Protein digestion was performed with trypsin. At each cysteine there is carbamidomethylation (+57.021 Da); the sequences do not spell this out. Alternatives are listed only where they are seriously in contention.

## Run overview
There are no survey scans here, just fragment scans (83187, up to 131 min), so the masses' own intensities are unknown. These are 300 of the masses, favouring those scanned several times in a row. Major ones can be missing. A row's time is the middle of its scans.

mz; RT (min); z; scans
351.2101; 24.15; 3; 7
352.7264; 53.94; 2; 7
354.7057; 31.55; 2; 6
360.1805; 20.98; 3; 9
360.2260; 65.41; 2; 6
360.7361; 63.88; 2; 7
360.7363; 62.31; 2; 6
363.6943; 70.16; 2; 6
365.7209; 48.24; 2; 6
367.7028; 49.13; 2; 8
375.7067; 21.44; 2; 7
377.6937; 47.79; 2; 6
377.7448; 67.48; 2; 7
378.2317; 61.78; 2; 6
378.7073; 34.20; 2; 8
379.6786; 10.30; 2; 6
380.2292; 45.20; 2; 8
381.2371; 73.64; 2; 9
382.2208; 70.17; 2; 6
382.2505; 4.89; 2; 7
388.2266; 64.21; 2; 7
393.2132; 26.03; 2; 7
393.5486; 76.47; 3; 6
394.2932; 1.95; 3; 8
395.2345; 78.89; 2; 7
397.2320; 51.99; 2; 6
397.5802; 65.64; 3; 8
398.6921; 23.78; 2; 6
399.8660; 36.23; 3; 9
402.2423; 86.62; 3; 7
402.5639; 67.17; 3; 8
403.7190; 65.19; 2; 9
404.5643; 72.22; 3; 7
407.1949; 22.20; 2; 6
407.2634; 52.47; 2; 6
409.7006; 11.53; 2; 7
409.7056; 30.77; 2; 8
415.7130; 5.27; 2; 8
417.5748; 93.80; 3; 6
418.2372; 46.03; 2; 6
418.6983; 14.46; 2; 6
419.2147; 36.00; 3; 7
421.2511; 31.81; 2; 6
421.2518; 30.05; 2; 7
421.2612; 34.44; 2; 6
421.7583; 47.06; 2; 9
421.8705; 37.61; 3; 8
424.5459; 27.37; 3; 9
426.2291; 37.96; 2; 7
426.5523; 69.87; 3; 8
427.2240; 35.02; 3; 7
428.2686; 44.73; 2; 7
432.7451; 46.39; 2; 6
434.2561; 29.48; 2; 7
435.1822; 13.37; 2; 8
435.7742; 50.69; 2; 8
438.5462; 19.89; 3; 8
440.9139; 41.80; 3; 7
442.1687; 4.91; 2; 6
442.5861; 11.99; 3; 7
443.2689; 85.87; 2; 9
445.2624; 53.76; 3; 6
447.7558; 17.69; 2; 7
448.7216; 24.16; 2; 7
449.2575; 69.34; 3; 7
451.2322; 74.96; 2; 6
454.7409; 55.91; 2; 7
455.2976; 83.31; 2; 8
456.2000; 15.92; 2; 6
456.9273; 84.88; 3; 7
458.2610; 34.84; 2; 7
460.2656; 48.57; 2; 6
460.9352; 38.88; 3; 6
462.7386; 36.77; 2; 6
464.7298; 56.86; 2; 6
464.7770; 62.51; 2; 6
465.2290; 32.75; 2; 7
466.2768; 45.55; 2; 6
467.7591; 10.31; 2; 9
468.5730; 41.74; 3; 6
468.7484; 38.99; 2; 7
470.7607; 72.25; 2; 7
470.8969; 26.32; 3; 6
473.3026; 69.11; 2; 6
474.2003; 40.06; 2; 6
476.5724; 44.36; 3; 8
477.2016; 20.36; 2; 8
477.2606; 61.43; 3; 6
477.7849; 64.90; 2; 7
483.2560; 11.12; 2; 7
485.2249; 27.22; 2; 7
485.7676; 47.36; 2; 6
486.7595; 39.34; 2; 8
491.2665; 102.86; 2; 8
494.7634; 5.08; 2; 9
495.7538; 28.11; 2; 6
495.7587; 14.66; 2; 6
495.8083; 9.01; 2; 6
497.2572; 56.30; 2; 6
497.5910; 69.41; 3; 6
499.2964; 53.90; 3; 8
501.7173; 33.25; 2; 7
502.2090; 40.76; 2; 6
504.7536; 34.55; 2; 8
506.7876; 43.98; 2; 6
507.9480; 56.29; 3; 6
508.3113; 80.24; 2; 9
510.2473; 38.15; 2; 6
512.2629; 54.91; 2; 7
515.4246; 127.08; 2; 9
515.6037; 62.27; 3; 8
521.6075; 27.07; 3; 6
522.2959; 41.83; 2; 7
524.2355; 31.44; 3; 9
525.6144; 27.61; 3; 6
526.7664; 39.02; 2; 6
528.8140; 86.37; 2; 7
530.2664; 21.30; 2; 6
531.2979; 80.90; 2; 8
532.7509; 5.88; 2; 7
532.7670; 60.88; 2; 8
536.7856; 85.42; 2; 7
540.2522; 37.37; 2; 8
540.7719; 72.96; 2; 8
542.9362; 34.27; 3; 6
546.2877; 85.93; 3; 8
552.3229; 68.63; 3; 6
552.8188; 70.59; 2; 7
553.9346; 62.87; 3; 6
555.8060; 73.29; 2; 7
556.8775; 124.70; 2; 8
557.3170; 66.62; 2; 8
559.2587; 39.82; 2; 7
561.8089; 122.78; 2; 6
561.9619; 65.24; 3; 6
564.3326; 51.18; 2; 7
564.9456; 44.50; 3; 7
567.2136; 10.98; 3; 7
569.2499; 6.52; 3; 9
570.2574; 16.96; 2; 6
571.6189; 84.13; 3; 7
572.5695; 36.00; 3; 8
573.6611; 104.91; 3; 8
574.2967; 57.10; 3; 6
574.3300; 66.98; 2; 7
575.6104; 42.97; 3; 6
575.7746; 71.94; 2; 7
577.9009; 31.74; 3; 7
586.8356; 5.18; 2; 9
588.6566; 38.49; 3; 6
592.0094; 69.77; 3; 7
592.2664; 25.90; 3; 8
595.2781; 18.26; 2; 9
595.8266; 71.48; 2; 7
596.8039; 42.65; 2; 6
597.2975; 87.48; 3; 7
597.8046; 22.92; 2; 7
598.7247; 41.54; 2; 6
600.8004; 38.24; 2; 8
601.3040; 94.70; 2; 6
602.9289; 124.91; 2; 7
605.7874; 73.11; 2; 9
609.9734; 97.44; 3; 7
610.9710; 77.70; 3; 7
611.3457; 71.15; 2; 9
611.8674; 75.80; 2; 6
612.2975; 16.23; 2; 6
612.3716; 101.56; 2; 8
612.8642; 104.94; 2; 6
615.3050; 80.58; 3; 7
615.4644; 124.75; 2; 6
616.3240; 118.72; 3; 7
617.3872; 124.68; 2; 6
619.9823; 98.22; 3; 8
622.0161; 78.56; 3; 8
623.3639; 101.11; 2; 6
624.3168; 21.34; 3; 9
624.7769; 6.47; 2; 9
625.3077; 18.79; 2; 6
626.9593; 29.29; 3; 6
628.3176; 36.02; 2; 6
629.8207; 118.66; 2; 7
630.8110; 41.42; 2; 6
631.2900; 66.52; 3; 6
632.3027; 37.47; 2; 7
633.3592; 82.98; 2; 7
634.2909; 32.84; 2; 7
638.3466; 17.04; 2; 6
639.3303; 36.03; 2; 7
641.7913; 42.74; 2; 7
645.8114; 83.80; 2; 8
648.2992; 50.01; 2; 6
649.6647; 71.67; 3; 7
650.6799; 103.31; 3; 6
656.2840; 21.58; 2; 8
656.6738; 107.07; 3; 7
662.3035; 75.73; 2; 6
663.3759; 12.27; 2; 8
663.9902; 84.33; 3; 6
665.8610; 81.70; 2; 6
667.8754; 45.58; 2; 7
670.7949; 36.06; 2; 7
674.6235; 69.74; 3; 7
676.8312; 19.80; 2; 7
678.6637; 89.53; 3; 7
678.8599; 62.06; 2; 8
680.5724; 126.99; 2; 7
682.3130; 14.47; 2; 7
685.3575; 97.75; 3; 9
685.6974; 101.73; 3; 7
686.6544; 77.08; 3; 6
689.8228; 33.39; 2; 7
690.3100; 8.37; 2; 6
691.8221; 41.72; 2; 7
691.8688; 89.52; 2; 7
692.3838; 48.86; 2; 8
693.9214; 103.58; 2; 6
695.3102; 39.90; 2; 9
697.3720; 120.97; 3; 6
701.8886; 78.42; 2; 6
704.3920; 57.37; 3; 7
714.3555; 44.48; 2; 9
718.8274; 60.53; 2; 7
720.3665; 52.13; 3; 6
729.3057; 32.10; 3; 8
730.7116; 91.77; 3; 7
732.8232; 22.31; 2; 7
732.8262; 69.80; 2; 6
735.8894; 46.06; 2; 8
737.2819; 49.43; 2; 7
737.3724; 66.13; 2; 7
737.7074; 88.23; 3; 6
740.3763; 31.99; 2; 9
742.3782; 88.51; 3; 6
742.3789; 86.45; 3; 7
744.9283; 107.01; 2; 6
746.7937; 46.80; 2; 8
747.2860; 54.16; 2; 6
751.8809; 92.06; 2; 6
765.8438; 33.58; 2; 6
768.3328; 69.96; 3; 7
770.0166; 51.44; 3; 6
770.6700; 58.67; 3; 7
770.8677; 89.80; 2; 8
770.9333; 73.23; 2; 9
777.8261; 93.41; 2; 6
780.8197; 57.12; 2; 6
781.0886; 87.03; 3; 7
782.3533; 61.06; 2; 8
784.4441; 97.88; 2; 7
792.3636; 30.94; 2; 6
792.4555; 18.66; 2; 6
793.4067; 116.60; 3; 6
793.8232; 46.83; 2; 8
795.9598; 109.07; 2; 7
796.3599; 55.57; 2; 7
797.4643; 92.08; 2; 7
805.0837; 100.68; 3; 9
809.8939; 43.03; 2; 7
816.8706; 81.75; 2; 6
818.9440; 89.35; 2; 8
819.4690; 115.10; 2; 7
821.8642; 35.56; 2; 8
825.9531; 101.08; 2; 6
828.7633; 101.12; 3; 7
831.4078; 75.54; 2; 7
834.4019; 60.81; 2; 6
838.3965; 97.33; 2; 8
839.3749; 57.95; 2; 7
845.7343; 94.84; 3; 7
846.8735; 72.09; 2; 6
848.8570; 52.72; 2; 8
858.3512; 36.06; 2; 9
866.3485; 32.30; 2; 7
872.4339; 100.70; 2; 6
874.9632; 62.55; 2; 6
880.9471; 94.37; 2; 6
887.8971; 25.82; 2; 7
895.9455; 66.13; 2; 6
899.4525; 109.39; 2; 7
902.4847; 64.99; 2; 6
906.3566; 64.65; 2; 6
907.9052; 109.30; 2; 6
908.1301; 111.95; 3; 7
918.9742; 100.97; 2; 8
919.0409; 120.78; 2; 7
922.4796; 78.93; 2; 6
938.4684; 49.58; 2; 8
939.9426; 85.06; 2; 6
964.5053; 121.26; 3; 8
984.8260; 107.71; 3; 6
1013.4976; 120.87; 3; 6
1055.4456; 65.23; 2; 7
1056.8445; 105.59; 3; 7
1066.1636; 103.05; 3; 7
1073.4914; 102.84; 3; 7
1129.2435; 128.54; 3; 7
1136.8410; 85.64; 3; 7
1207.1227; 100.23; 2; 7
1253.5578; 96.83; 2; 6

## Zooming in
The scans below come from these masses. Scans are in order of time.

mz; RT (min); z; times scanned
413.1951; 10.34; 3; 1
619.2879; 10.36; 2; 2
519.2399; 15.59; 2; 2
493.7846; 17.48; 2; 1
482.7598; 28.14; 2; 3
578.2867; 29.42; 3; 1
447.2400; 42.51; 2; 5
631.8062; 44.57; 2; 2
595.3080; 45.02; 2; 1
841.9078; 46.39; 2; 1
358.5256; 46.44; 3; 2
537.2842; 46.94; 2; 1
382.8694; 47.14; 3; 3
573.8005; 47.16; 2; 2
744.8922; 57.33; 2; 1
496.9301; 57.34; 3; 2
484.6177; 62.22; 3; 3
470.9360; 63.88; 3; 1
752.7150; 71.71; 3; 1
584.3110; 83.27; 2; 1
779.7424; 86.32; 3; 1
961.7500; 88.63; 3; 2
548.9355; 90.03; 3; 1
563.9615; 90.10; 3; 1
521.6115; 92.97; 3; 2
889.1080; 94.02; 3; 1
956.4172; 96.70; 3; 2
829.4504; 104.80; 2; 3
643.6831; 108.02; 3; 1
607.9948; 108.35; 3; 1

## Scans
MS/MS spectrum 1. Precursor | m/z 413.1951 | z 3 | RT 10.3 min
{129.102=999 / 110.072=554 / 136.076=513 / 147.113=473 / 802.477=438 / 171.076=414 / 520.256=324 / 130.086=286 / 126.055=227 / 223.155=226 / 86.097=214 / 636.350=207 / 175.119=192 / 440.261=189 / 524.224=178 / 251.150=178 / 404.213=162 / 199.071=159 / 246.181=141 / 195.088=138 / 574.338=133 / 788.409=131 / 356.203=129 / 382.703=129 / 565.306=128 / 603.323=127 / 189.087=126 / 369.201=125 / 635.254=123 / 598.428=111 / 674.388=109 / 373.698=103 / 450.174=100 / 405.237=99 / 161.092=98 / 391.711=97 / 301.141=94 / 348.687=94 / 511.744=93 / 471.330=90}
Annotated peaks: 147.113 is y1, 246.181 is y2, 440.261 is y4, 603.323 is y5, 788.409 is y7, 520.256 is y10²⁺, 199.071 is b2, 450.174 is b5, 635.254 is b7, 129.102 is y1-H2O, 130.086 is y1-NH3, 511.744 is y10-NH3²⁺, 171.076 is a2, 195.088 is int. GH, 110.072 is H immonium, 136.076 is Y immonium
Candidate: (-17.03)-QSGGHGQYGHVK
Match probability: 99%
Alternatives: nothing close

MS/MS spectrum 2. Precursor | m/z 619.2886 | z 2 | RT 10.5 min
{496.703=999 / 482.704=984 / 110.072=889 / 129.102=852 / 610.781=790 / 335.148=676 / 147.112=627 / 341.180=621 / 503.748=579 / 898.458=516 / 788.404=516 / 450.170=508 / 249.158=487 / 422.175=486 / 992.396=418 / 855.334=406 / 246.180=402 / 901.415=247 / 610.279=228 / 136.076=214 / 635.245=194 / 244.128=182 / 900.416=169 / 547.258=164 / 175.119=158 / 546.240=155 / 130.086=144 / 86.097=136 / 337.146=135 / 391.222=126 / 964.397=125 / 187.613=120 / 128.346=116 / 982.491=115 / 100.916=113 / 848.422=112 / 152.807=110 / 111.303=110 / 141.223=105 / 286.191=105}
The same neutral mass as scan 1, in a different charge state and at about the same time. Recurring here: scan 1's b5, b7, y1, y2 and y7.
Annotated peaks: 147.112 is y1, 246.180 is y2, 788.404 is y7, 982.491 is y9, 450.170 is b5, 635.245 is b7, 855.334 is b9, 992.396 is b10, 496.703 is b10²⁺, 546.240 is b11²⁺, 129.102 is y1-H2O, 130.086 is y1-NH3, 422.175 is a5, 964.397 is a10, 610.279 is precursor-H2O²⁺, 610.781 is precursor-NH3²⁺, 110.072 is H immonium, 136.076 is Y immonium
Candidate: (-17.03)-QSGGHGQYGHVK
Match probability: 98%
Alternatives: nothing close

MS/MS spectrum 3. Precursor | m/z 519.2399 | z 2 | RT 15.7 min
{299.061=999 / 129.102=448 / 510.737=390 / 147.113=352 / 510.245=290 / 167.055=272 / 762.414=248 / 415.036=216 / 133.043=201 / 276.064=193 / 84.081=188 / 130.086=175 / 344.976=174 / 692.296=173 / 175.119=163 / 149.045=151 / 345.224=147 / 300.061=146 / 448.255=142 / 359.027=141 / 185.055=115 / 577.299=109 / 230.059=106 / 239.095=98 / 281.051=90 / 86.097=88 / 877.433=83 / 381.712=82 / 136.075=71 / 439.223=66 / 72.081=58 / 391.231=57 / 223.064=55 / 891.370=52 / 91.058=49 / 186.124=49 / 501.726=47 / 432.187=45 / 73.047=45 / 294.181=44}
Annotated peaks: 147.113 is y1, 294.181 is y2, 391.231 is y3, 448.255 is y4, 577.299 is y5, 762.414 is y7, 381.712 is y7²⁺, 877.433 is y8, 439.223 is y8²⁺, 276.064 is b2, 891.370 is b8, 129.102 is y1-H2O, 130.086 is y1-NH3, 133.043 is a1, 84.081 is K-NH3 immonium
Candidate: CDGKEGPFK
Match probability: 99%
Alternatives: nothing close

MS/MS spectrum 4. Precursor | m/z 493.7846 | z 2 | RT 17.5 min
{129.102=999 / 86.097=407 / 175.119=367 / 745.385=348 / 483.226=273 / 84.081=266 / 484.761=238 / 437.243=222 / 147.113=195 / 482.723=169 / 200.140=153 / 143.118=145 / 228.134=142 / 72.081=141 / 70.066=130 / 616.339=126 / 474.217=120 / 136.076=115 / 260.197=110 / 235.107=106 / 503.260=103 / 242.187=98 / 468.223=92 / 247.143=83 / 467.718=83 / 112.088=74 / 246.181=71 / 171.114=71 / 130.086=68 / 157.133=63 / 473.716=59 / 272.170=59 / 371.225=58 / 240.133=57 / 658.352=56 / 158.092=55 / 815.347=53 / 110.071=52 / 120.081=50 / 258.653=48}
Annotated peaks: 147.113 is y1, 246.181 is y2, 745.385 is y6, 242.187 is b2, 129.102 is y1-H2O, 130.086 is y1-NH3, 70.066 is P immonium, 72.081 is V immonium, 84.081 is K-NH3 immonium, 86.097 is L/I immonium
Candidate: KICPIEVK
Match probability: 30%
Alternatives: KLDYKAVK with a sodium ion in place of a proton (+21.982 Da) (unlocalised) (prob. 10%); KLEDVNIR (prob. 5%); other (prob. 55%)

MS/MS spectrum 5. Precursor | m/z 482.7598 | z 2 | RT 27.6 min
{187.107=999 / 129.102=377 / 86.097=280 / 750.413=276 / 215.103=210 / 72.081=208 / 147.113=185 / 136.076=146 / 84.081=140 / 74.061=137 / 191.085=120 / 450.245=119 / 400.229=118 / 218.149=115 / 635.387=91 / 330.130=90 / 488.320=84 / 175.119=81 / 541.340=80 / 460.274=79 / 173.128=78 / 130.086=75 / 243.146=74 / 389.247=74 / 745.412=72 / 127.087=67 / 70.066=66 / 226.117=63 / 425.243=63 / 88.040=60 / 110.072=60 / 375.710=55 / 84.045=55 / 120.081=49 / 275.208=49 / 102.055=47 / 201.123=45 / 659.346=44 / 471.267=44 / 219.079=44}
Annotated peaks: 147.113 is y1, 275.208 is y2, 389.247 is y3, 488.320 is y4, 635.387 is y5, 750.413 is y6, 375.710 is y6²⁺, 425.243 is y7²⁺, 215.103 is b2, 330.130 is b3, 129.102 is y1-H2O, 130.086 is y1-NH3, 88.040 is a1, 187.107 is a2, 243.146 is int. NK, 72.081 is V immonium, 84.081 is K-NH3 immonium, 120.081 is F immonium
Candidate: DVDFVNKK
Match probability: 99%
Alternatives: nothing close

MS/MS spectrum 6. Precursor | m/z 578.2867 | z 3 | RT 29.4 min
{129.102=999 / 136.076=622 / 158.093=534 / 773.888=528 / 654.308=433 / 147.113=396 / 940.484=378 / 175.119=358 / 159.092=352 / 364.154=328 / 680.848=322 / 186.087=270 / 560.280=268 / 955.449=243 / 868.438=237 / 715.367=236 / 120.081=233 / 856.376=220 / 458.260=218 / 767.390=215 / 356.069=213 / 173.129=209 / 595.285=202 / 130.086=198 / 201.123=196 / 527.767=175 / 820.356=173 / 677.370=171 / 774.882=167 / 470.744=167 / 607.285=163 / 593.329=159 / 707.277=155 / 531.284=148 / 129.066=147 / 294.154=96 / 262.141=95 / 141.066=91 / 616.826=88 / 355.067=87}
Annotated peaks: 147.113 is y1, 715.367 is y6, 940.484 is y8, 470.744 is y8²⁺, 680.848 is y11²⁺, 773.888 is y12²⁺, 186.087 is b2, 129.102 is y1-H2O, 130.086 is y1-NH3, 158.093 is a2, 607.285 is int. WEKY, 136.076 is Y immonium, 159.092 is W immonium
Candidate: NAWEKYPQGPEREK with an M+1 precursor
Match probability: 90%
Alternatives: nothing close

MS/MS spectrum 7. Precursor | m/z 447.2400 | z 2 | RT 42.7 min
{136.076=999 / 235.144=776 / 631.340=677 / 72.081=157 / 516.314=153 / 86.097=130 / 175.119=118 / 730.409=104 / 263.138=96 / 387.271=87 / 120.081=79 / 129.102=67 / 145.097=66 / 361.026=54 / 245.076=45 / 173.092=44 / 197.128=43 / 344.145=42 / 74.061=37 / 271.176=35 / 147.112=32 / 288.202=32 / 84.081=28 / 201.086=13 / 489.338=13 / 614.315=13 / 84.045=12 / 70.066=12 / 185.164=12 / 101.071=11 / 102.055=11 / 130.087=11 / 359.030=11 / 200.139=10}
Annotated peaks: 175.119 is y1, 288.202 is y2, 387.271 is y3, 516.314 is y4, 631.340 is y5, 730.409 is y6, 263.138 is b2, 271.176 is y2-NH3, 614.315 is y5-NH3, 235.144 is a2, 245.076 is int. DE, 344.145 is int. VDE, 72.081 is V immonium, 84.045 is E-H2O immonium, 86.097 is L/I immonium, 102.055 is E immonium, 136.076 is Y immonium
Candidate: YVDEVIR
Match probability: 99%
Alternatives: nothing close

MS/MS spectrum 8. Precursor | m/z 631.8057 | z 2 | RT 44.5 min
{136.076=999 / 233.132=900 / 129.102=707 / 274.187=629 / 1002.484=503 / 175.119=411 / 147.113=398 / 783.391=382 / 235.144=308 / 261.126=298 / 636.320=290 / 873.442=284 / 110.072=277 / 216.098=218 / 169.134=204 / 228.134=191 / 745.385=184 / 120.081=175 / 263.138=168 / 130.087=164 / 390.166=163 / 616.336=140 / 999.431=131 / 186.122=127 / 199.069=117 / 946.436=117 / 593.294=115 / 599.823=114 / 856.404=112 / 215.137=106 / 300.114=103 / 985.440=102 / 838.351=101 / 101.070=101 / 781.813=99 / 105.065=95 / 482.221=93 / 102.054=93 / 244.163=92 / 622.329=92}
Annotated peaks: 175.119 is y1, 274.187 is y2, 616.336 is y5, 745.385 is y6, 873.442 is y7, 1002.484 is y8, 261.126 is b2, 390.166 is b3, 233.132 is a2, 101.070 is Q immonium, 102.054 is E immonium
Candidate: M(+15.99)IEQENLDVR
Match probability: 99%
Alternatives: nothing close

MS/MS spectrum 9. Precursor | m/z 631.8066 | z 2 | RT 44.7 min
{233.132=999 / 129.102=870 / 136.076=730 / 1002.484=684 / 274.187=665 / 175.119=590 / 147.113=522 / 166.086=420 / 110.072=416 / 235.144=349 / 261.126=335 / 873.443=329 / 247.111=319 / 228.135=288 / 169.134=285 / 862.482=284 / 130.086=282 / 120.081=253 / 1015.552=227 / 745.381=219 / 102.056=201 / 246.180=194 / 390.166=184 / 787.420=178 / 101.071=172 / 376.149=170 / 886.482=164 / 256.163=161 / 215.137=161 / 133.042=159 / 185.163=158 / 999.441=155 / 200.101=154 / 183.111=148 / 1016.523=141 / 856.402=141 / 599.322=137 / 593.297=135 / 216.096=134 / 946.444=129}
The same precursor as scan 8 and at about the same time. Shared peaks include that scan's b2, b3, y1, y2, y6, y7 and y8.
Annotated peaks: 175.119 is y1, 274.187 is y2, 745.381 is y6, 873.443 is y7, 1002.484 is y8, 261.126 is b2, 390.166 is b3, 599.322 is y5-NH3, 233.132 is a2, 101.071 is Q immonium, 102.056 is E immonium
Candidate: M(+15.99)IEQENLDVR
Match probability: 99%
Alternatives: nothing close

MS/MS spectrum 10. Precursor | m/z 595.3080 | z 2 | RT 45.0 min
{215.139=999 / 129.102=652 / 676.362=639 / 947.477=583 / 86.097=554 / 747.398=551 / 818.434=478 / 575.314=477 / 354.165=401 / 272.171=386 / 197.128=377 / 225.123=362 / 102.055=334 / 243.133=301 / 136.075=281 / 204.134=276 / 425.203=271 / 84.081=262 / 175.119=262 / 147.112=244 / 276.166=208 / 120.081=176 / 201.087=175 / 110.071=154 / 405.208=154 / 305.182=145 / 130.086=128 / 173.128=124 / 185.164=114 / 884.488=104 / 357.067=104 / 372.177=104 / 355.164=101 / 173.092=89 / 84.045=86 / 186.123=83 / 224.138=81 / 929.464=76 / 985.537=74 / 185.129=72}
Annotated peaks: 175.119 is y1, 276.166 is y2, 405.208 is y3, 575.314 is y5, 676.362 is y6, 747.398 is y7, 818.434 is y8, 947.477 is y9, 243.133 is b2, 372.177 is b3, 929.464 is y9-H2O, 225.123 is b2-H2O, 354.165 is b3-H2O, 425.203 is b4-H2O, 102.055 is a1, 215.139 is a2, 173.092 is int. AT, 201.087 is int. EA, 84.045 is E-H2O immonium, 86.097 is L/I immonium
Candidate: EIEAATGIETR
Match probability: 99%
Alternatives: nothing close

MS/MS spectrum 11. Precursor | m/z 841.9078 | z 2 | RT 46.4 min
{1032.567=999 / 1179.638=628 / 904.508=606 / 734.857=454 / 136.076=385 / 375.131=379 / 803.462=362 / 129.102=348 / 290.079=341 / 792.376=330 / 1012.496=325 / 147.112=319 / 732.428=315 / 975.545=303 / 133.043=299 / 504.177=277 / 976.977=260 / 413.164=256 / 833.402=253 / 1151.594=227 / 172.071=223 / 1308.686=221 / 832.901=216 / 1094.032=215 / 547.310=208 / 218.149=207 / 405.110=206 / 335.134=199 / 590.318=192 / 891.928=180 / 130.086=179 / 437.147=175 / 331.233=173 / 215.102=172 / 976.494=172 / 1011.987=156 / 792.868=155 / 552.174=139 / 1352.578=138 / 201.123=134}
Annotated peaks: 147.112 is y1, 218.149 is y2, 331.233 is y3, 547.310 is y5, 732.428 is y7, 803.462 is y8, 904.508 is y9, 975.545 is y10, 1032.567 is y11, 1179.638 is y12, 590.318 is y12²⁺, 1308.686 is y13, 734.857 is y14²⁺, 792.376 is y15²⁺, 215.102 is b2, 375.131 is b3, 504.177 is b4, 1352.578 is b13, 129.102 is y1-H2O, 130.086 is y1-NH3, 201.123 is y2-NH3, 832.901 is precursor-H2O²⁺, 833.402 is precursor-NH3²⁺, 290.079 is int. CE, 405.110 is int. DCE, 437.147 is int. CEF, 552.174 is int. DCEF, 133.043 is C(cam) immonium
Candidate: VDCEFGATAGKTDLAK
Match probability: 99%
Alternatives: nothing close

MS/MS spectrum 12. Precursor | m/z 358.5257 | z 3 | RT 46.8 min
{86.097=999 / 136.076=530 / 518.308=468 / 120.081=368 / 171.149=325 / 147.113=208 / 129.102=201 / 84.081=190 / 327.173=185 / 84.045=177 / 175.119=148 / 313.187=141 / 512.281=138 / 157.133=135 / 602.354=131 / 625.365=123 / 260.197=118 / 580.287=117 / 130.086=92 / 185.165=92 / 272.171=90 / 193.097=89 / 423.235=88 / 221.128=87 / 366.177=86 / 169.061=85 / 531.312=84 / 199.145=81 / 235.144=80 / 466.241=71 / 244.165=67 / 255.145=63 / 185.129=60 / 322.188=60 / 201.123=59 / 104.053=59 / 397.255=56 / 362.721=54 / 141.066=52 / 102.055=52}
Annotated peaks: 147.113 is y1, 260.197 is y2, 397.255 is y3, 512.281 is y4, 625.365 is y5, 313.187 is y5²⁺, 362.721 is y6²⁺, 129.102 is y1-H2O, 130.086 is y1-NH3, 169.061 is b2-H2O, 102.055 is a1, 366.177 is int. LDH, 84.045 is E-H2O immonium, 84.081 is K-NH3 immonium, 86.097 is L/I immonium, 136.076 is Y immonium
Candidate: EGYVLDHIK
Match probability: 99%
Alternatives: nothing close

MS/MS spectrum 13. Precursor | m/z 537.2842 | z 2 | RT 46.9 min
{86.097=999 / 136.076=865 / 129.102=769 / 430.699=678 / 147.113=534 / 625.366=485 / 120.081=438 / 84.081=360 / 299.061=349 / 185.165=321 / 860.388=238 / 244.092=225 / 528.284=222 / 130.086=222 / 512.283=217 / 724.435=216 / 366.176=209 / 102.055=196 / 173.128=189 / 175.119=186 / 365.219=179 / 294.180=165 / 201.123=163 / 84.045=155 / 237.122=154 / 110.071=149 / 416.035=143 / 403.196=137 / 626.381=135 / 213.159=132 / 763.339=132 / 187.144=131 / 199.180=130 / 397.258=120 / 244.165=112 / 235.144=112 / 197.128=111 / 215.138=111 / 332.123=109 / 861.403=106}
The same neutral mass as scan 12, at another charge and at about the same time. Shared peaks include that scan's y1, y3, y4 and y5.
Annotated peaks: 147.113 is y1, 397.258 is y3, 512.283 is y4, 625.366 is y5, 724.435 is y6, 129.102 is y1-H2O, 130.086 is y1-NH3, 332.123 is b3-H2O, 102.055 is a1, 528.284 is precursor-H2O²⁺, 185.165 is int. VL-CO, 213.159 is int. VL, 366.176 is int. LDH, 84.045 is E-H2O immonium, 84.081 is K-NH3 immonium, 86.097 is L/I immonium, 110.071 is H immonium, 136.076 is Y immonium
Candidate: EGYVLDHIK
Match probability: 99%
Alternatives: nothing close

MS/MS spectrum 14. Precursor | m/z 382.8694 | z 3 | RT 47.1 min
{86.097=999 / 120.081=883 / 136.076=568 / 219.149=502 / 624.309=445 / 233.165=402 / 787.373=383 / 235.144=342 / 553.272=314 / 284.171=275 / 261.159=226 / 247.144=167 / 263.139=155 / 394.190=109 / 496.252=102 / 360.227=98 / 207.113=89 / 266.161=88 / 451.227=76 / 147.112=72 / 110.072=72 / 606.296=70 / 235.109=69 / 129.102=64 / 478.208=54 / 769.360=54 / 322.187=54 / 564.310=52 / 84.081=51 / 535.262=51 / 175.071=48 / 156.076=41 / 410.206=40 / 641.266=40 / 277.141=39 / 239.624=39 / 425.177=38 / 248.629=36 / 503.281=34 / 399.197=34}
Annotated peaks: 147.112 is y1, 284.171 is y2, 399.197 is y3, 496.252 is y4, 248.629 is y4²⁺, 553.272 is y5, 277.141 is y5²⁺, 624.309 is y6, 787.373 is y7, 394.190 is y7²⁺, 261.159 is b2, 360.227 is b3, 129.102 is y1-H2O, 266.161 is y2-H2O, 239.624 is y4-H2O²⁺, 535.262 is y5-H2O, 606.296 is y6-H2O, 769.360 is y7-H2O, 233.165 is a2, 207.113 is int. YA-CO, 219.149 is int. FV-CO, 235.109 is int. YA, 235.144 is int. VY-CO, 247.144 is int. FV, 263.139 is int. VY, 410.206 is int. FVY, 84.081 is K-NH3 immonium, 86.097 is L/I immonium, 110.072 is H immonium, 120.081 is F immonium, 136.076 is Y immonium
Candidate: LFVYAGPDHK
Match probability: 99%
Alternatives: nothing close

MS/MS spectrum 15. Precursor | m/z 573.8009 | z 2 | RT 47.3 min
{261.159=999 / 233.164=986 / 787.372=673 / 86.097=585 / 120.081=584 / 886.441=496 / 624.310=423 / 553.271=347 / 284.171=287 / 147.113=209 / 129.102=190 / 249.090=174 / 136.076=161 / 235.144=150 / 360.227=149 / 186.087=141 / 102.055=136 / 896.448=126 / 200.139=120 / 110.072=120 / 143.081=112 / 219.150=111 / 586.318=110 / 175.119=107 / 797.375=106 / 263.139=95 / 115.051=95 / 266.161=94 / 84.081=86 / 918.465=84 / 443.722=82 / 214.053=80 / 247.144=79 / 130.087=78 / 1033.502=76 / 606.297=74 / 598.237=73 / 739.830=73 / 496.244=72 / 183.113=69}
The same neutral mass as scan 14, in a different charge state and at about the same time. Recurring here: that scan's b2, b3, y1, y2, y4, y5, y6 and y7.
Annotated peaks: 147.113 is y1, 284.171 is y2, 496.244 is y4, 553.271 is y5, 624.310 is y6, 787.372 is y7, 886.441 is y8, 443.722 is y8²⁺, 1033.502 is y9, 261.159 is b2, 360.227 is b3, 129.102 is y1-H2O, 130.087 is y1-NH3, 266.161 is y2-H2O, 606.297 is y6-H2O, 233.164 is a2, 219.150 is int. FV-CO, 235.144 is int. VY-CO, 247.144 is int. FV, 263.139 is int. VY, 84.081 is K-NH3 immonium, 86.097 is L/I immonium, 110.072 is H immonium, 120.081 is F immonium, 136.076 is Y immonium
Candidate: LFVYAGPDHK
Match probability: 99%
Alternatives: nothing close

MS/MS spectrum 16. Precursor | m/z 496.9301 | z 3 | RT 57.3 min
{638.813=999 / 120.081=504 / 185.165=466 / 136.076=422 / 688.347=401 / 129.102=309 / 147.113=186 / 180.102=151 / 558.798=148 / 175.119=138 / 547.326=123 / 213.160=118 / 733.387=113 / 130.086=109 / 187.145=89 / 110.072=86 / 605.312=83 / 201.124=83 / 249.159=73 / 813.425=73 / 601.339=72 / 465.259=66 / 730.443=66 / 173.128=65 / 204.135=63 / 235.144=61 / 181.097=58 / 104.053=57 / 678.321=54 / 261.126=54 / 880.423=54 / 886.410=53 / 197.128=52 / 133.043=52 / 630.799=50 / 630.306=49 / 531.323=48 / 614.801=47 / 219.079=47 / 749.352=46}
Annotated peaks: 175.119 is y1, 601.339 is y5, 813.425 is y7, 558.798 is y9²⁺, 638.813 is y10²⁺, 688.347 is y11²⁺, 213.160 is b2, 630.306 is y10-NH3²⁺, 185.165 is a2, 120.081 is F immonium, 133.043 is C(cam) immonium
Candidate: IVCFRPDLNAQR
Match probability: 99%
Alternatives: nothing close

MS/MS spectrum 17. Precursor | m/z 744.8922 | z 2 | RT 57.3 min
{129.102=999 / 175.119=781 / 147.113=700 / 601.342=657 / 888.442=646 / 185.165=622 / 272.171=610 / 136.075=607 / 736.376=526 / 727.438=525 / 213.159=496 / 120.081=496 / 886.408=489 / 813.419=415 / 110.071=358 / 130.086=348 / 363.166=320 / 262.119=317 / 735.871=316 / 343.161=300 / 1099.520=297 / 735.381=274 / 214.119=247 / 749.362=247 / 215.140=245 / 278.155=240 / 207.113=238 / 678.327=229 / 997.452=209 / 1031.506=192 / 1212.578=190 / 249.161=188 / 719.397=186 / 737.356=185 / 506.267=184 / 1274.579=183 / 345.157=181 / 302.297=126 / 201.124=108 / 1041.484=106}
The same neutral mass as scan 16, at another charge and at about the same time. Recurring here: scan 16's b2, y1, y5 and y7.
Annotated peaks: 175.119 is y1, 601.342 is y5, 813.419 is y7, 213.159 is b2, 888.442 is b7, 185.165 is a2, 736.376 is precursor-NH3²⁺, 343.161 is int. DLN, 120.081 is F immonium
Candidate: IVCFRPDLNAQR
Match probability: 90%
Alternatives: nothing close

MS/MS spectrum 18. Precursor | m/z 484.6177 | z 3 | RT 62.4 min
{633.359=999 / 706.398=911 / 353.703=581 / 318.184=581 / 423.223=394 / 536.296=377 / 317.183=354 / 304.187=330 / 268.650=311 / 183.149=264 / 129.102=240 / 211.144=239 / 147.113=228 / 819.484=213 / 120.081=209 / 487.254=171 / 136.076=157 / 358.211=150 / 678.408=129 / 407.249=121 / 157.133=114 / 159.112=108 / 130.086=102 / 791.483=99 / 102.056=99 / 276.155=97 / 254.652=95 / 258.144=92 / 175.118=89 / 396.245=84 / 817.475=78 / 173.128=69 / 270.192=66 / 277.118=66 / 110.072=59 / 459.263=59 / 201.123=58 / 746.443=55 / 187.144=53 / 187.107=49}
Annotated peaks: 147.113 is y1, 276.155 is y2, 423.223 is y3, 633.359 is y5, 317.183 is y5²⁺, 746.443 is y6, 817.475 is y7, 270.192 is b2, 407.249 is b3, 536.296 is b4, 268.650 is b4²⁺, 318.184 is b5²⁺, 706.398 is b6, 353.703 is b6²⁺, 819.484 is b7, 129.102 is y1-H2O, 130.086 is y1-NH3, 258.144 is y2-H2O, 678.408 is a6, 791.483 is a7, 183.149 is int. IP-CO, 211.144 is int. IP, 277.118 is int. FE, 358.211 is int. PIF, 487.254 is int. PIFE, 102.056 is E immonium, 110.072 is H immonium, 120.081 is F immonium
Candidate: IRHEVAIPIFEK
Match probability: 99%
Alternatives: nothing close

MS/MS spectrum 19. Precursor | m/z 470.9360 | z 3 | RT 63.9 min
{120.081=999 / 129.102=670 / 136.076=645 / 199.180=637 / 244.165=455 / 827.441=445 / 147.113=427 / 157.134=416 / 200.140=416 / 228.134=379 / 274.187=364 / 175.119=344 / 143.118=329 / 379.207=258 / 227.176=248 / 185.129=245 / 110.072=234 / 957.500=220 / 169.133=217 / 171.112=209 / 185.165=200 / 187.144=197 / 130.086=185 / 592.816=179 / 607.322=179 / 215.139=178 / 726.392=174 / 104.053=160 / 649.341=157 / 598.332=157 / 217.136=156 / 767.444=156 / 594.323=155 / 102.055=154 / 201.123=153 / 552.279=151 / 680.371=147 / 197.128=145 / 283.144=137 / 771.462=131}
Annotated peaks: 147.113 is y1, 244.165 is y2, 957.500 is y9, 592.816 is y11²⁺, 227.176 is b2, 129.102 is y1-H2O, 130.086 is y1-NH3, 199.180 is a2
Candidate: LLNLADDIGKNPK
Match probability: 90%
Alternatives: nothing close

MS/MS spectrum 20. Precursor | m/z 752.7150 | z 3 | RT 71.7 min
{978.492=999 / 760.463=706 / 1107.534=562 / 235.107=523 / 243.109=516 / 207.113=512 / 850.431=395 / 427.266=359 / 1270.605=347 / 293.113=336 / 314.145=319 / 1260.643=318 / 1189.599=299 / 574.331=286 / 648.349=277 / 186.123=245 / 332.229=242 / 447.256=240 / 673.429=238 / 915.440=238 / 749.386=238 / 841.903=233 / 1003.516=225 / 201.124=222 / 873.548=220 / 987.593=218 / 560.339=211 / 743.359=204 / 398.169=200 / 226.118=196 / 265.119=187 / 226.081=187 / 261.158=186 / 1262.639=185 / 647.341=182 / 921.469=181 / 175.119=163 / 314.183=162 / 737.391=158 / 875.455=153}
Annotated peaks: 332.229 is y3, 447.256 is y4, 560.339 is y5, 673.429 is y6, 760.463 is y7, 873.548 is y8, 987.593 is y9, 1262.639 is y11, 841.903 is y14²⁺, 915.440 is y15²⁺, 314.183 is b3, 427.266 is b4, 574.331 is b5, 737.391 is b6
Candidate: ANKIFYQEDCNLSLLDGKK
Match probability: 99%
Alternatives: nothing close

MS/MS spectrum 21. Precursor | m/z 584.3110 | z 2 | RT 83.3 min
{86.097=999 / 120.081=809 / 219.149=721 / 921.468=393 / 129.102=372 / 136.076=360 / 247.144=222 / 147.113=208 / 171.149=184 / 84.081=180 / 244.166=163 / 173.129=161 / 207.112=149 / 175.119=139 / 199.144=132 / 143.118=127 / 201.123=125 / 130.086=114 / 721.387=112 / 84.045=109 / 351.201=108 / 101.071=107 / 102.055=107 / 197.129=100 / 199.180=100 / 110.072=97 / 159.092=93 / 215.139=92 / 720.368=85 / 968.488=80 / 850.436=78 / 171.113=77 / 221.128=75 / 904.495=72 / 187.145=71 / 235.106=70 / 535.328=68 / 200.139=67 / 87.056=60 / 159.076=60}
Annotated peaks: 147.113 is y1, 351.201 is y3, 535.328 is y5, 721.387 is y7, 850.436 is y8, 921.468 is y9, 247.144 is b2, 129.102 is y1-H2O, 130.086 is y1-NH3, 219.149 is a2, 143.118 is int. VA-CO, 171.113 is int. VA, 84.045 is E-H2O immonium, 84.081 is K-NH3 immonium, 86.097 is L/I immonium, 102.055 is E immonium, 120.081 is F immonium
Candidate: FVAEADALGFK
Match probability: 90%
Alternatives: nothing close

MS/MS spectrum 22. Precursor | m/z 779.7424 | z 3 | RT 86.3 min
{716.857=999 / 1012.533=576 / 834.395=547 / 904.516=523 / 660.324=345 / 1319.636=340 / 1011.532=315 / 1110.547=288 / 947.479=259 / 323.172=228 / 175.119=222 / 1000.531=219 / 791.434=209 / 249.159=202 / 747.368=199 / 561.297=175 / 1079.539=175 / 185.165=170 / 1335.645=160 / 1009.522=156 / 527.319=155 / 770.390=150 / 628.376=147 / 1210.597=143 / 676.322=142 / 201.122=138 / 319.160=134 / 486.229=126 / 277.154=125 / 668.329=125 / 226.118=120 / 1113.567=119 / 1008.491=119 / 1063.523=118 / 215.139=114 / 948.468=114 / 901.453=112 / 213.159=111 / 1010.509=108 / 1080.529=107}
Annotated peaks: 175.119 is y1, 561.297 is y5, 676.322 is y6, 747.368 is y7, 834.395 is y8, 947.479 is y9, 1110.547 is y10, 1335.645 is y12, 668.329 is y12²⁺, 716.857 is y13²⁺, 277.154 is b2, 791.434 is b7, 904.516 is b8, 660.324 is b6-H2O, 249.159 is a2, 201.122 is int. IS, 226.118 is int. PQ, 323.172 is int. PPQ
Candidate: IYTKGDIIPPQYISADAVTDR with an M+1 precursor
Match probability: 99%
Alternatives: nothing close

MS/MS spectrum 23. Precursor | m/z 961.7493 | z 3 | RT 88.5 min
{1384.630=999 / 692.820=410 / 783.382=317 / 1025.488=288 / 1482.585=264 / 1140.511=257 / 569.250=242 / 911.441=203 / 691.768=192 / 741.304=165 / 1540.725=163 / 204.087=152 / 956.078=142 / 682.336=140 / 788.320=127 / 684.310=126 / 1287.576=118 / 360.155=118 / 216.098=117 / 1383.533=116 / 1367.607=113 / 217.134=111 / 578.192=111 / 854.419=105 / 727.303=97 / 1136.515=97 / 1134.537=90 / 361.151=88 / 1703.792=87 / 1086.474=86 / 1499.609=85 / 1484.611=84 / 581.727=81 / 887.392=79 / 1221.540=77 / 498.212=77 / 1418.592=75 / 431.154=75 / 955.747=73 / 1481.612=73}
Annotated peaks: 498.212 is y3, 569.250 is y4, 682.336 is y5, 783.382 is y6, 854.419 is y7, 911.441 is y8, 1025.488 is y9, 1140.511 is y10, 1287.576 is y11, 1384.630 is y12, 692.820 is y12²⁺, 1540.725 is y14, 1703.792 is y15, 1086.474 is y19²⁺, 216.098 is b2, 1499.609 is b13, 1367.607 is y12-NH3, 684.310 is y12-NH3²⁺, 361.151 is b3-H2O, 581.727 is b10-H2O²⁺, 691.768 is b12-H2O²⁺, 1481.612 is b13-H2O, 1482.585 is b13-NH3, 741.304 is b13-H2O²⁺, 955.747 is precursor-H2O³⁺, 956.078 is precursor-NH3³⁺, 360.155 is int. PFD
Candidate: QSYSM(+15.99)VDDTHYGVPFDNGATIACYR
Match probability: 99%
Alternatives: nothing close

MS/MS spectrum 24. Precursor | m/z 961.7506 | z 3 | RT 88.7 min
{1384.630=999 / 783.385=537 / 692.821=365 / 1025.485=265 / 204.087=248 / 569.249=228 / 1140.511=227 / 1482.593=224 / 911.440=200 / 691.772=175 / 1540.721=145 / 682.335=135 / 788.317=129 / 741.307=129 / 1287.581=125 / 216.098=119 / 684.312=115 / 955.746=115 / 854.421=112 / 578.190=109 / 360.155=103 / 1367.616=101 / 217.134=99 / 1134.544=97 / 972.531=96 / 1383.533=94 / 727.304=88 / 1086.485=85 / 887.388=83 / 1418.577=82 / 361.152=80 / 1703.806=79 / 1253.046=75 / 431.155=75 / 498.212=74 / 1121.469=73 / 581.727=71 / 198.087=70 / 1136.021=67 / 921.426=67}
The same precursor as scan 23 and at about the same time. Shared peaks include scan 23's y9, y10, y11, y12, y12²⁺, y14, y15 and y19²⁺.
Annotated peaks: 498.212 is y3, 569.249 is y4, 682.335 is y5, 783.385 is y6, 854.421 is y7, 911.440 is y8, 1025.485 is y9, 1140.511 is y10, 1287.581 is y11, 1384.630 is y12, 692.821 is y12²⁺, 1540.721 is y14, 1703.806 is y15, 1086.485 is y19²⁺, 1136.021 is y20²⁺, 1253.046 is y22²⁺, 216.098 is b2, 1367.616 is y12-NH3, 684.312 is y12-NH3²⁺, 198.087 is b2-H2O, 361.152 is b3-H2O, 581.727 is b10-H2O²⁺, 1383.533 is b12-NH3, 691.772 is b12-H2O²⁺, 1482.593 is b13-NH3, 741.307 is b13-H2O²⁺, 955.746 is precursor-H2O³⁺, 360.155 is int. PFD
Candidate: QSYSM(+15.99)VDDTHYGVPFDNGATIACYR
Match probability: 99%
Alternatives: nothing close

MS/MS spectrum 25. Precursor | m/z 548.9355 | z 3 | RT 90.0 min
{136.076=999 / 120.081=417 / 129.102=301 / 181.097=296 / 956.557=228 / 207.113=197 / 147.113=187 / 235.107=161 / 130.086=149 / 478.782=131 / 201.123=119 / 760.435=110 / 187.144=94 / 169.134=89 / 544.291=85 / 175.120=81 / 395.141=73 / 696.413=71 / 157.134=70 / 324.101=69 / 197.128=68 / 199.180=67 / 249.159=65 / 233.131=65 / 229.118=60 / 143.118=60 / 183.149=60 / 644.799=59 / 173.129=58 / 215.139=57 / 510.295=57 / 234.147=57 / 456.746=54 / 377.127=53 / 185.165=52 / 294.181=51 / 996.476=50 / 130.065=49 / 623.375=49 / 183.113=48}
Annotated peaks: 147.113 is y1, 234.147 is y2, 510.295 is y4, 623.375 is y5, 760.435 is y6, 956.557 is y8, 478.782 is y8²⁺, 324.101 is b2, 129.102 is y1-H2O, 130.086 is y1-NH3, 169.134 is int. PV-CO, 173.129 is int. LS-CO, 183.113 is int. LS-H2O, 197.128 is int. PV, 201.123 is int. LS, 207.113 is int. SF-CO, 235.107 is int. SF, 377.127 is int. CSF-H2O, 395.141 is int. CSF, 120.081 is F immonium, 136.076 is Y immonium
Candidate: YCSFMPVHIYLSK
Match probability: 99%
Alternatives: nothing close

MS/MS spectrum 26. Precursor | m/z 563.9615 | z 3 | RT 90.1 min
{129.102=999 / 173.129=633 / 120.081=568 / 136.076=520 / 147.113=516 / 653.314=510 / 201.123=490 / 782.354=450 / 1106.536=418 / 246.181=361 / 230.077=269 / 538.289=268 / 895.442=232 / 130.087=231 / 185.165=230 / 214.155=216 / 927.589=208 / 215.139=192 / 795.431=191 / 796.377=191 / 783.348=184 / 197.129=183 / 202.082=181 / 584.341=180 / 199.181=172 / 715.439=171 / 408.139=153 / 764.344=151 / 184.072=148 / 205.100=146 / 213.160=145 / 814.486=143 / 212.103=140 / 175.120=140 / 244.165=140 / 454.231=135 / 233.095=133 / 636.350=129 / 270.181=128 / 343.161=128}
Annotated peaks: 147.113 is y1, 246.181 is y2, 538.289 is y4, 653.314 is y5, 782.354 is y6, 895.442 is y7, 1106.536 is y9, 230.077 is b2, 343.161 is b3, 584.341 is b5, 795.431 is b7, 129.102 is y1-H2O, 130.087 is y1-NH3, 764.344 is y6-H2O, 454.231 is b4-NH3, 202.082 is a2, 212.103 is int. PN, 408.139 is int. EDY, 136.076 is Y immonium
Candidate: NDLKLPNLEDYEVK
Match probability: 99%
Alternatives: nothing close

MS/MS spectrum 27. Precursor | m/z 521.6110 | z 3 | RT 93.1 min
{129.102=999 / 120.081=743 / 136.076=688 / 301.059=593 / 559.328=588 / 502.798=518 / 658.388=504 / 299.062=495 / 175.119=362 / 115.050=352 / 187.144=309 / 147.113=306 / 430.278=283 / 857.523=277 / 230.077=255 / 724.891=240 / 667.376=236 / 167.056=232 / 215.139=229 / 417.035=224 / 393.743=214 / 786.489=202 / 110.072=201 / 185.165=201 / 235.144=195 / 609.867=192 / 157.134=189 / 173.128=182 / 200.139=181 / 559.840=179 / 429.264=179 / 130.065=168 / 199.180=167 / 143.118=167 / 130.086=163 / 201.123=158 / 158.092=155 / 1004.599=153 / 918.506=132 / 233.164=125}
Annotated peaks: 175.119 is y1, 430.278 is y4, 658.388 is y6, 786.489 is y7, 393.743 is y7²⁺, 857.523 is y8, 429.264 is y8²⁺, 1004.599 is y9, 502.798 is y9²⁺, 609.867 is y11²⁺, 667.376 is y12²⁺, 724.891 is y13²⁺, 115.050 is b2, 230.077 is b3, 158.092 is y1-NH3, 187.144 is int. TL-CO, 200.139 is int. AK, 215.139 is int. TL, 120.081 is F immonium
Candidate: GGDDTLFAKVEGVVR
Match probability: 99%
Alternatives: nothing close

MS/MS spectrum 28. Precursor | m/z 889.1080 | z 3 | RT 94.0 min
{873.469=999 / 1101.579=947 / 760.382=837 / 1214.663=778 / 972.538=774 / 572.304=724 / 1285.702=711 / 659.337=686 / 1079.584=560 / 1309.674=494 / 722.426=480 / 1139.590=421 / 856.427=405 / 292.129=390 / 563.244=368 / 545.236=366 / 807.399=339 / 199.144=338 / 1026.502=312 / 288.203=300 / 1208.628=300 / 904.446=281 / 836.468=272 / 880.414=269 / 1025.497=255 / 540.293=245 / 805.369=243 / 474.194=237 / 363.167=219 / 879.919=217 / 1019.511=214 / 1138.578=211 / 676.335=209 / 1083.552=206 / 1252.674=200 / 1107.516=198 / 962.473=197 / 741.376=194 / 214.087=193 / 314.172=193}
Annotated peaks: 722.426 is y6, 836.468 is y7, 1079.584 is y10, 540.293 is y10²⁺, 1208.628 is y11, 1309.674 is y12, 962.473 is y18²⁺, 1083.552 is y20²⁺, 199.144 is b2, 314.172 is b3, 741.376 is b7, 1138.578 is y21-H2O²⁺
Candidate: VVDGQELEAGDELTEGSVNPHDILK with an M+1 precursor
Match probability: 90%
Alternatives: nothing close

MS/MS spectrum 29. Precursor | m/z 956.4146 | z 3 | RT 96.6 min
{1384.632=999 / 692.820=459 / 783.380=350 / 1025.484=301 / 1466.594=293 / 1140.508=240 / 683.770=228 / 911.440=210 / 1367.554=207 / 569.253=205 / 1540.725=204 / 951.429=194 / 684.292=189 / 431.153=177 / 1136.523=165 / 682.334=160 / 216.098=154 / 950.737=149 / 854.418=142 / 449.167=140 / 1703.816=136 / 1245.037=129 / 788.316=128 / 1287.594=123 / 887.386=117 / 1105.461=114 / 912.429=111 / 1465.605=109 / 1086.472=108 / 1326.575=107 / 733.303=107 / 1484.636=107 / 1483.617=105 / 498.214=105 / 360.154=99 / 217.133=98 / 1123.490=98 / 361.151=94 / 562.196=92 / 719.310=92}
Relative to scan 23, this peptide measures about 16.00 Da lighter. Shared peaks include that scan's y8, y9, y10, y11, y12, y12²⁺, y14 and y19²⁺. Shifted by that mass: that scan's b13 to 1483.617.
Annotated peaks: 498.214 is y3, 569.253 is y4, 682.334 is y5, 783.380 is y6, 854.418 is y7, 911.440 is y8, 1025.484 is y9, 1140.508 is y10, 1287.594 is y11, 1384.632 is y12, 692.820 is y12²⁺, 1540.725 is y14, 1086.472 is y19²⁺, 1245.037 is y22²⁺, 1326.575 is y23²⁺, 216.098 is b2, 1483.617 is b13, 1123.490 is y10-NH3, 361.151 is b3-H2O, 449.167 is b4-NH3, 683.770 is b12-H2O²⁺, 1465.605 is b13-H2O, 1466.594 is b13-NH3, 733.303 is b13-H2O²⁺, 950.737 is precursor-NH3³⁺, 360.154 is int. PFD
Candidate: QSYSMVDDTHYGVPFDNGATIACYR
Match probability: 99%
Alternatives: nothing close

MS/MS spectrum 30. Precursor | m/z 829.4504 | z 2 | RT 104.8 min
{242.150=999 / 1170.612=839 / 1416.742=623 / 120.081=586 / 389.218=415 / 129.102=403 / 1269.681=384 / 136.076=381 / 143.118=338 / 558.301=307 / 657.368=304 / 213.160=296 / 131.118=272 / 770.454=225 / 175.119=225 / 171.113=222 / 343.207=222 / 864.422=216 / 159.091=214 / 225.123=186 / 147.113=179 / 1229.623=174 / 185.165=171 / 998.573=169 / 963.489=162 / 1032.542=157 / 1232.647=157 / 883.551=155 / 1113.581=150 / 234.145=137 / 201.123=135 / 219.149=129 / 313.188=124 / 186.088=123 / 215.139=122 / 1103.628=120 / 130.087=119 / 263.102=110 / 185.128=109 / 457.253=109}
Annotated peaks: 175.119 is y1, 343.207 is y3, 457.253 is y4, 558.301 is y5, 657.368 is y6, 770.454 is y7, 998.573 is y9, 1113.581 is y10, 1170.612 is y11, 1269.681 is y12, 1416.742 is y13, 242.150 is b2, 389.218 is b3, 225.123 is b2-NH3, 185.165 is int. LV-CO, 201.123 is int. VT, 213.160 is int. LV, 120.081 is F immonium
Candidate: LQFVGDDLLVTNPAR
Match probability: 99%
Alternatives: nothing close

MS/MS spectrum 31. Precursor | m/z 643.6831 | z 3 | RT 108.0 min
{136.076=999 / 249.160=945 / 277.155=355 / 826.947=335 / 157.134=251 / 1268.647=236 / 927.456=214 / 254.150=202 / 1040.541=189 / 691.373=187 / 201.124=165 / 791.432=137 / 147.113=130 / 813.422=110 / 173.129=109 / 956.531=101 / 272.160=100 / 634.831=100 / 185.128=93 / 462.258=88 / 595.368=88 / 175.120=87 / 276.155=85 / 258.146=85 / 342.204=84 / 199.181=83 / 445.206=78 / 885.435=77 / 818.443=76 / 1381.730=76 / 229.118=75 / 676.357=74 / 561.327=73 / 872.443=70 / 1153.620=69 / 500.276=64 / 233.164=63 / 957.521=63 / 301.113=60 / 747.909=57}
Annotated peaks: 147.113 is y1, 276.155 is y2, 462.258 is y4, 561.327 is y5, 676.357 is y6, 813.422 is y7, 927.456 is y8, 1040.541 is y9, 1153.620 is y10, 1268.647 is y11, 634.831 is y11²⁺, 1381.730 is y12, 691.373 is y12²⁺, 747.909 is y13²⁺, 791.432 is y14²⁺, 826.947 is y15²⁺, 277.155 is b2, 258.146 is y2-H2O, 272.160 is y5-H2O²⁺, 818.443 is b15-H2O²⁺, 249.160 is a2, 157.134 is int. LA-CO, 173.129 is int. SI-CO, 185.128 is int. LA, 201.124 is int. SI, 229.118 is int. ID, 342.204 is int. IID, 136.076 is Y immonium
Candidate: YLASIIDIINHDVSVEK
Match probability: 99%
Alternatives: nothing close

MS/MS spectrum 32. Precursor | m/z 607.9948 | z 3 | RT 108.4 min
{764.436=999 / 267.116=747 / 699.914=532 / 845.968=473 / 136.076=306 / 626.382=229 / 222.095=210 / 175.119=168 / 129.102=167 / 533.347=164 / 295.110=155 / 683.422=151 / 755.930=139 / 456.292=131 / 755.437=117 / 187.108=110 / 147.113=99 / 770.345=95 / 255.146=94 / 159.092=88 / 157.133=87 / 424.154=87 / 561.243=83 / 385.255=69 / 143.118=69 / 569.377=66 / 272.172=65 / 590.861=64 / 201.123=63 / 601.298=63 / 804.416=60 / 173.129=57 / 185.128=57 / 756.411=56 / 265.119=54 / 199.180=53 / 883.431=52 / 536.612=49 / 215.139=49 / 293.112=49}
Annotated peaks: 175.119 is y1, 272.172 is y2, 385.255 is y3, 456.292 is y4, 569.377 is y5, 683.422 is y6, 533.347 is y9²⁺, 590.861 is y10²⁺, 626.382 is y11²⁺, 699.914 is y12²⁺, 764.436 is y13²⁺, 845.968 is y14²⁺, 295.110 is b2, 424.154 is b3, 255.146 is y2-NH3, 755.437 is y13-H2O²⁺, 755.930 is y13-NH3²⁺, 267.116 is a2, 157.133 is int. LA-CO, 185.128 is int. LA, 265.119 is int. YE-CO, 293.112 is int. YE, 136.076 is Y immonium
Candidate: MYEFADRLINLALPR
Match probability: 99%
Alternatives: nothing close

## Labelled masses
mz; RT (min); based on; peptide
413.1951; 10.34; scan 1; (-17.03)-QSGGHGQYGHVK
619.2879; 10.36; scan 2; (-17.03)-QSGGHGQYGHVK
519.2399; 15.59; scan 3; CDGKEGPFK
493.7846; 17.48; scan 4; KICPIEVK (only a guess)
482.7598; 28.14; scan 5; DVDFVNKK
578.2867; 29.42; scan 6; NAWEKYPQGPEREK with an M+1 precursor
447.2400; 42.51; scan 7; YVDEVIR
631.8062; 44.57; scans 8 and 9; M(+15.99)IEQENLDVR
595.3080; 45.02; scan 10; EIEAATGIETR
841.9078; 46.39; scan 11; VDCEFGATAGKTDLAK
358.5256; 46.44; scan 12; EGYVLDHIK
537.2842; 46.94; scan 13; EGYVLDHIK
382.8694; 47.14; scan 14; LFVYAGPDHK
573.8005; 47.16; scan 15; LFVYAGPDHK
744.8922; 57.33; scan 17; IVCFRPDLNAQR
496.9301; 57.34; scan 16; IVCFRPDLNAQR
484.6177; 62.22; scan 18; IRHEVAIPIFEK
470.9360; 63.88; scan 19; LLNLADDIGKNPK
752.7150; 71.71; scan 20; ANKIFYQEDCNLSLLDGKK
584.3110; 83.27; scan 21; FVAEADALGFK
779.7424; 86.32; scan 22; IYTKGDIIPPQYISADAVTDR with an M+1 precursor
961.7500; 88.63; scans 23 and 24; QSYSM(+15.99)VDDTHYGVPFDNGATIACYR
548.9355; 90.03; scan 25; YCSFMPVHIYLSK
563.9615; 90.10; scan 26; NDLKLPNLEDYEVK
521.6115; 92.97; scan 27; GGDDTLFAKVEGVVR
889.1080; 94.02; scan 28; VVDGQELEAGDELTEGSVNPHDILK with an M+1 precursor
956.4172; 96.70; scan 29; QSYSMVDDTHYGVPFDNGATIACYR
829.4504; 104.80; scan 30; LQFVGDDLLVTNPAR
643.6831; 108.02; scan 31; YLASIIDIINHDVSVEK
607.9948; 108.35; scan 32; MYEFADRLINLALPR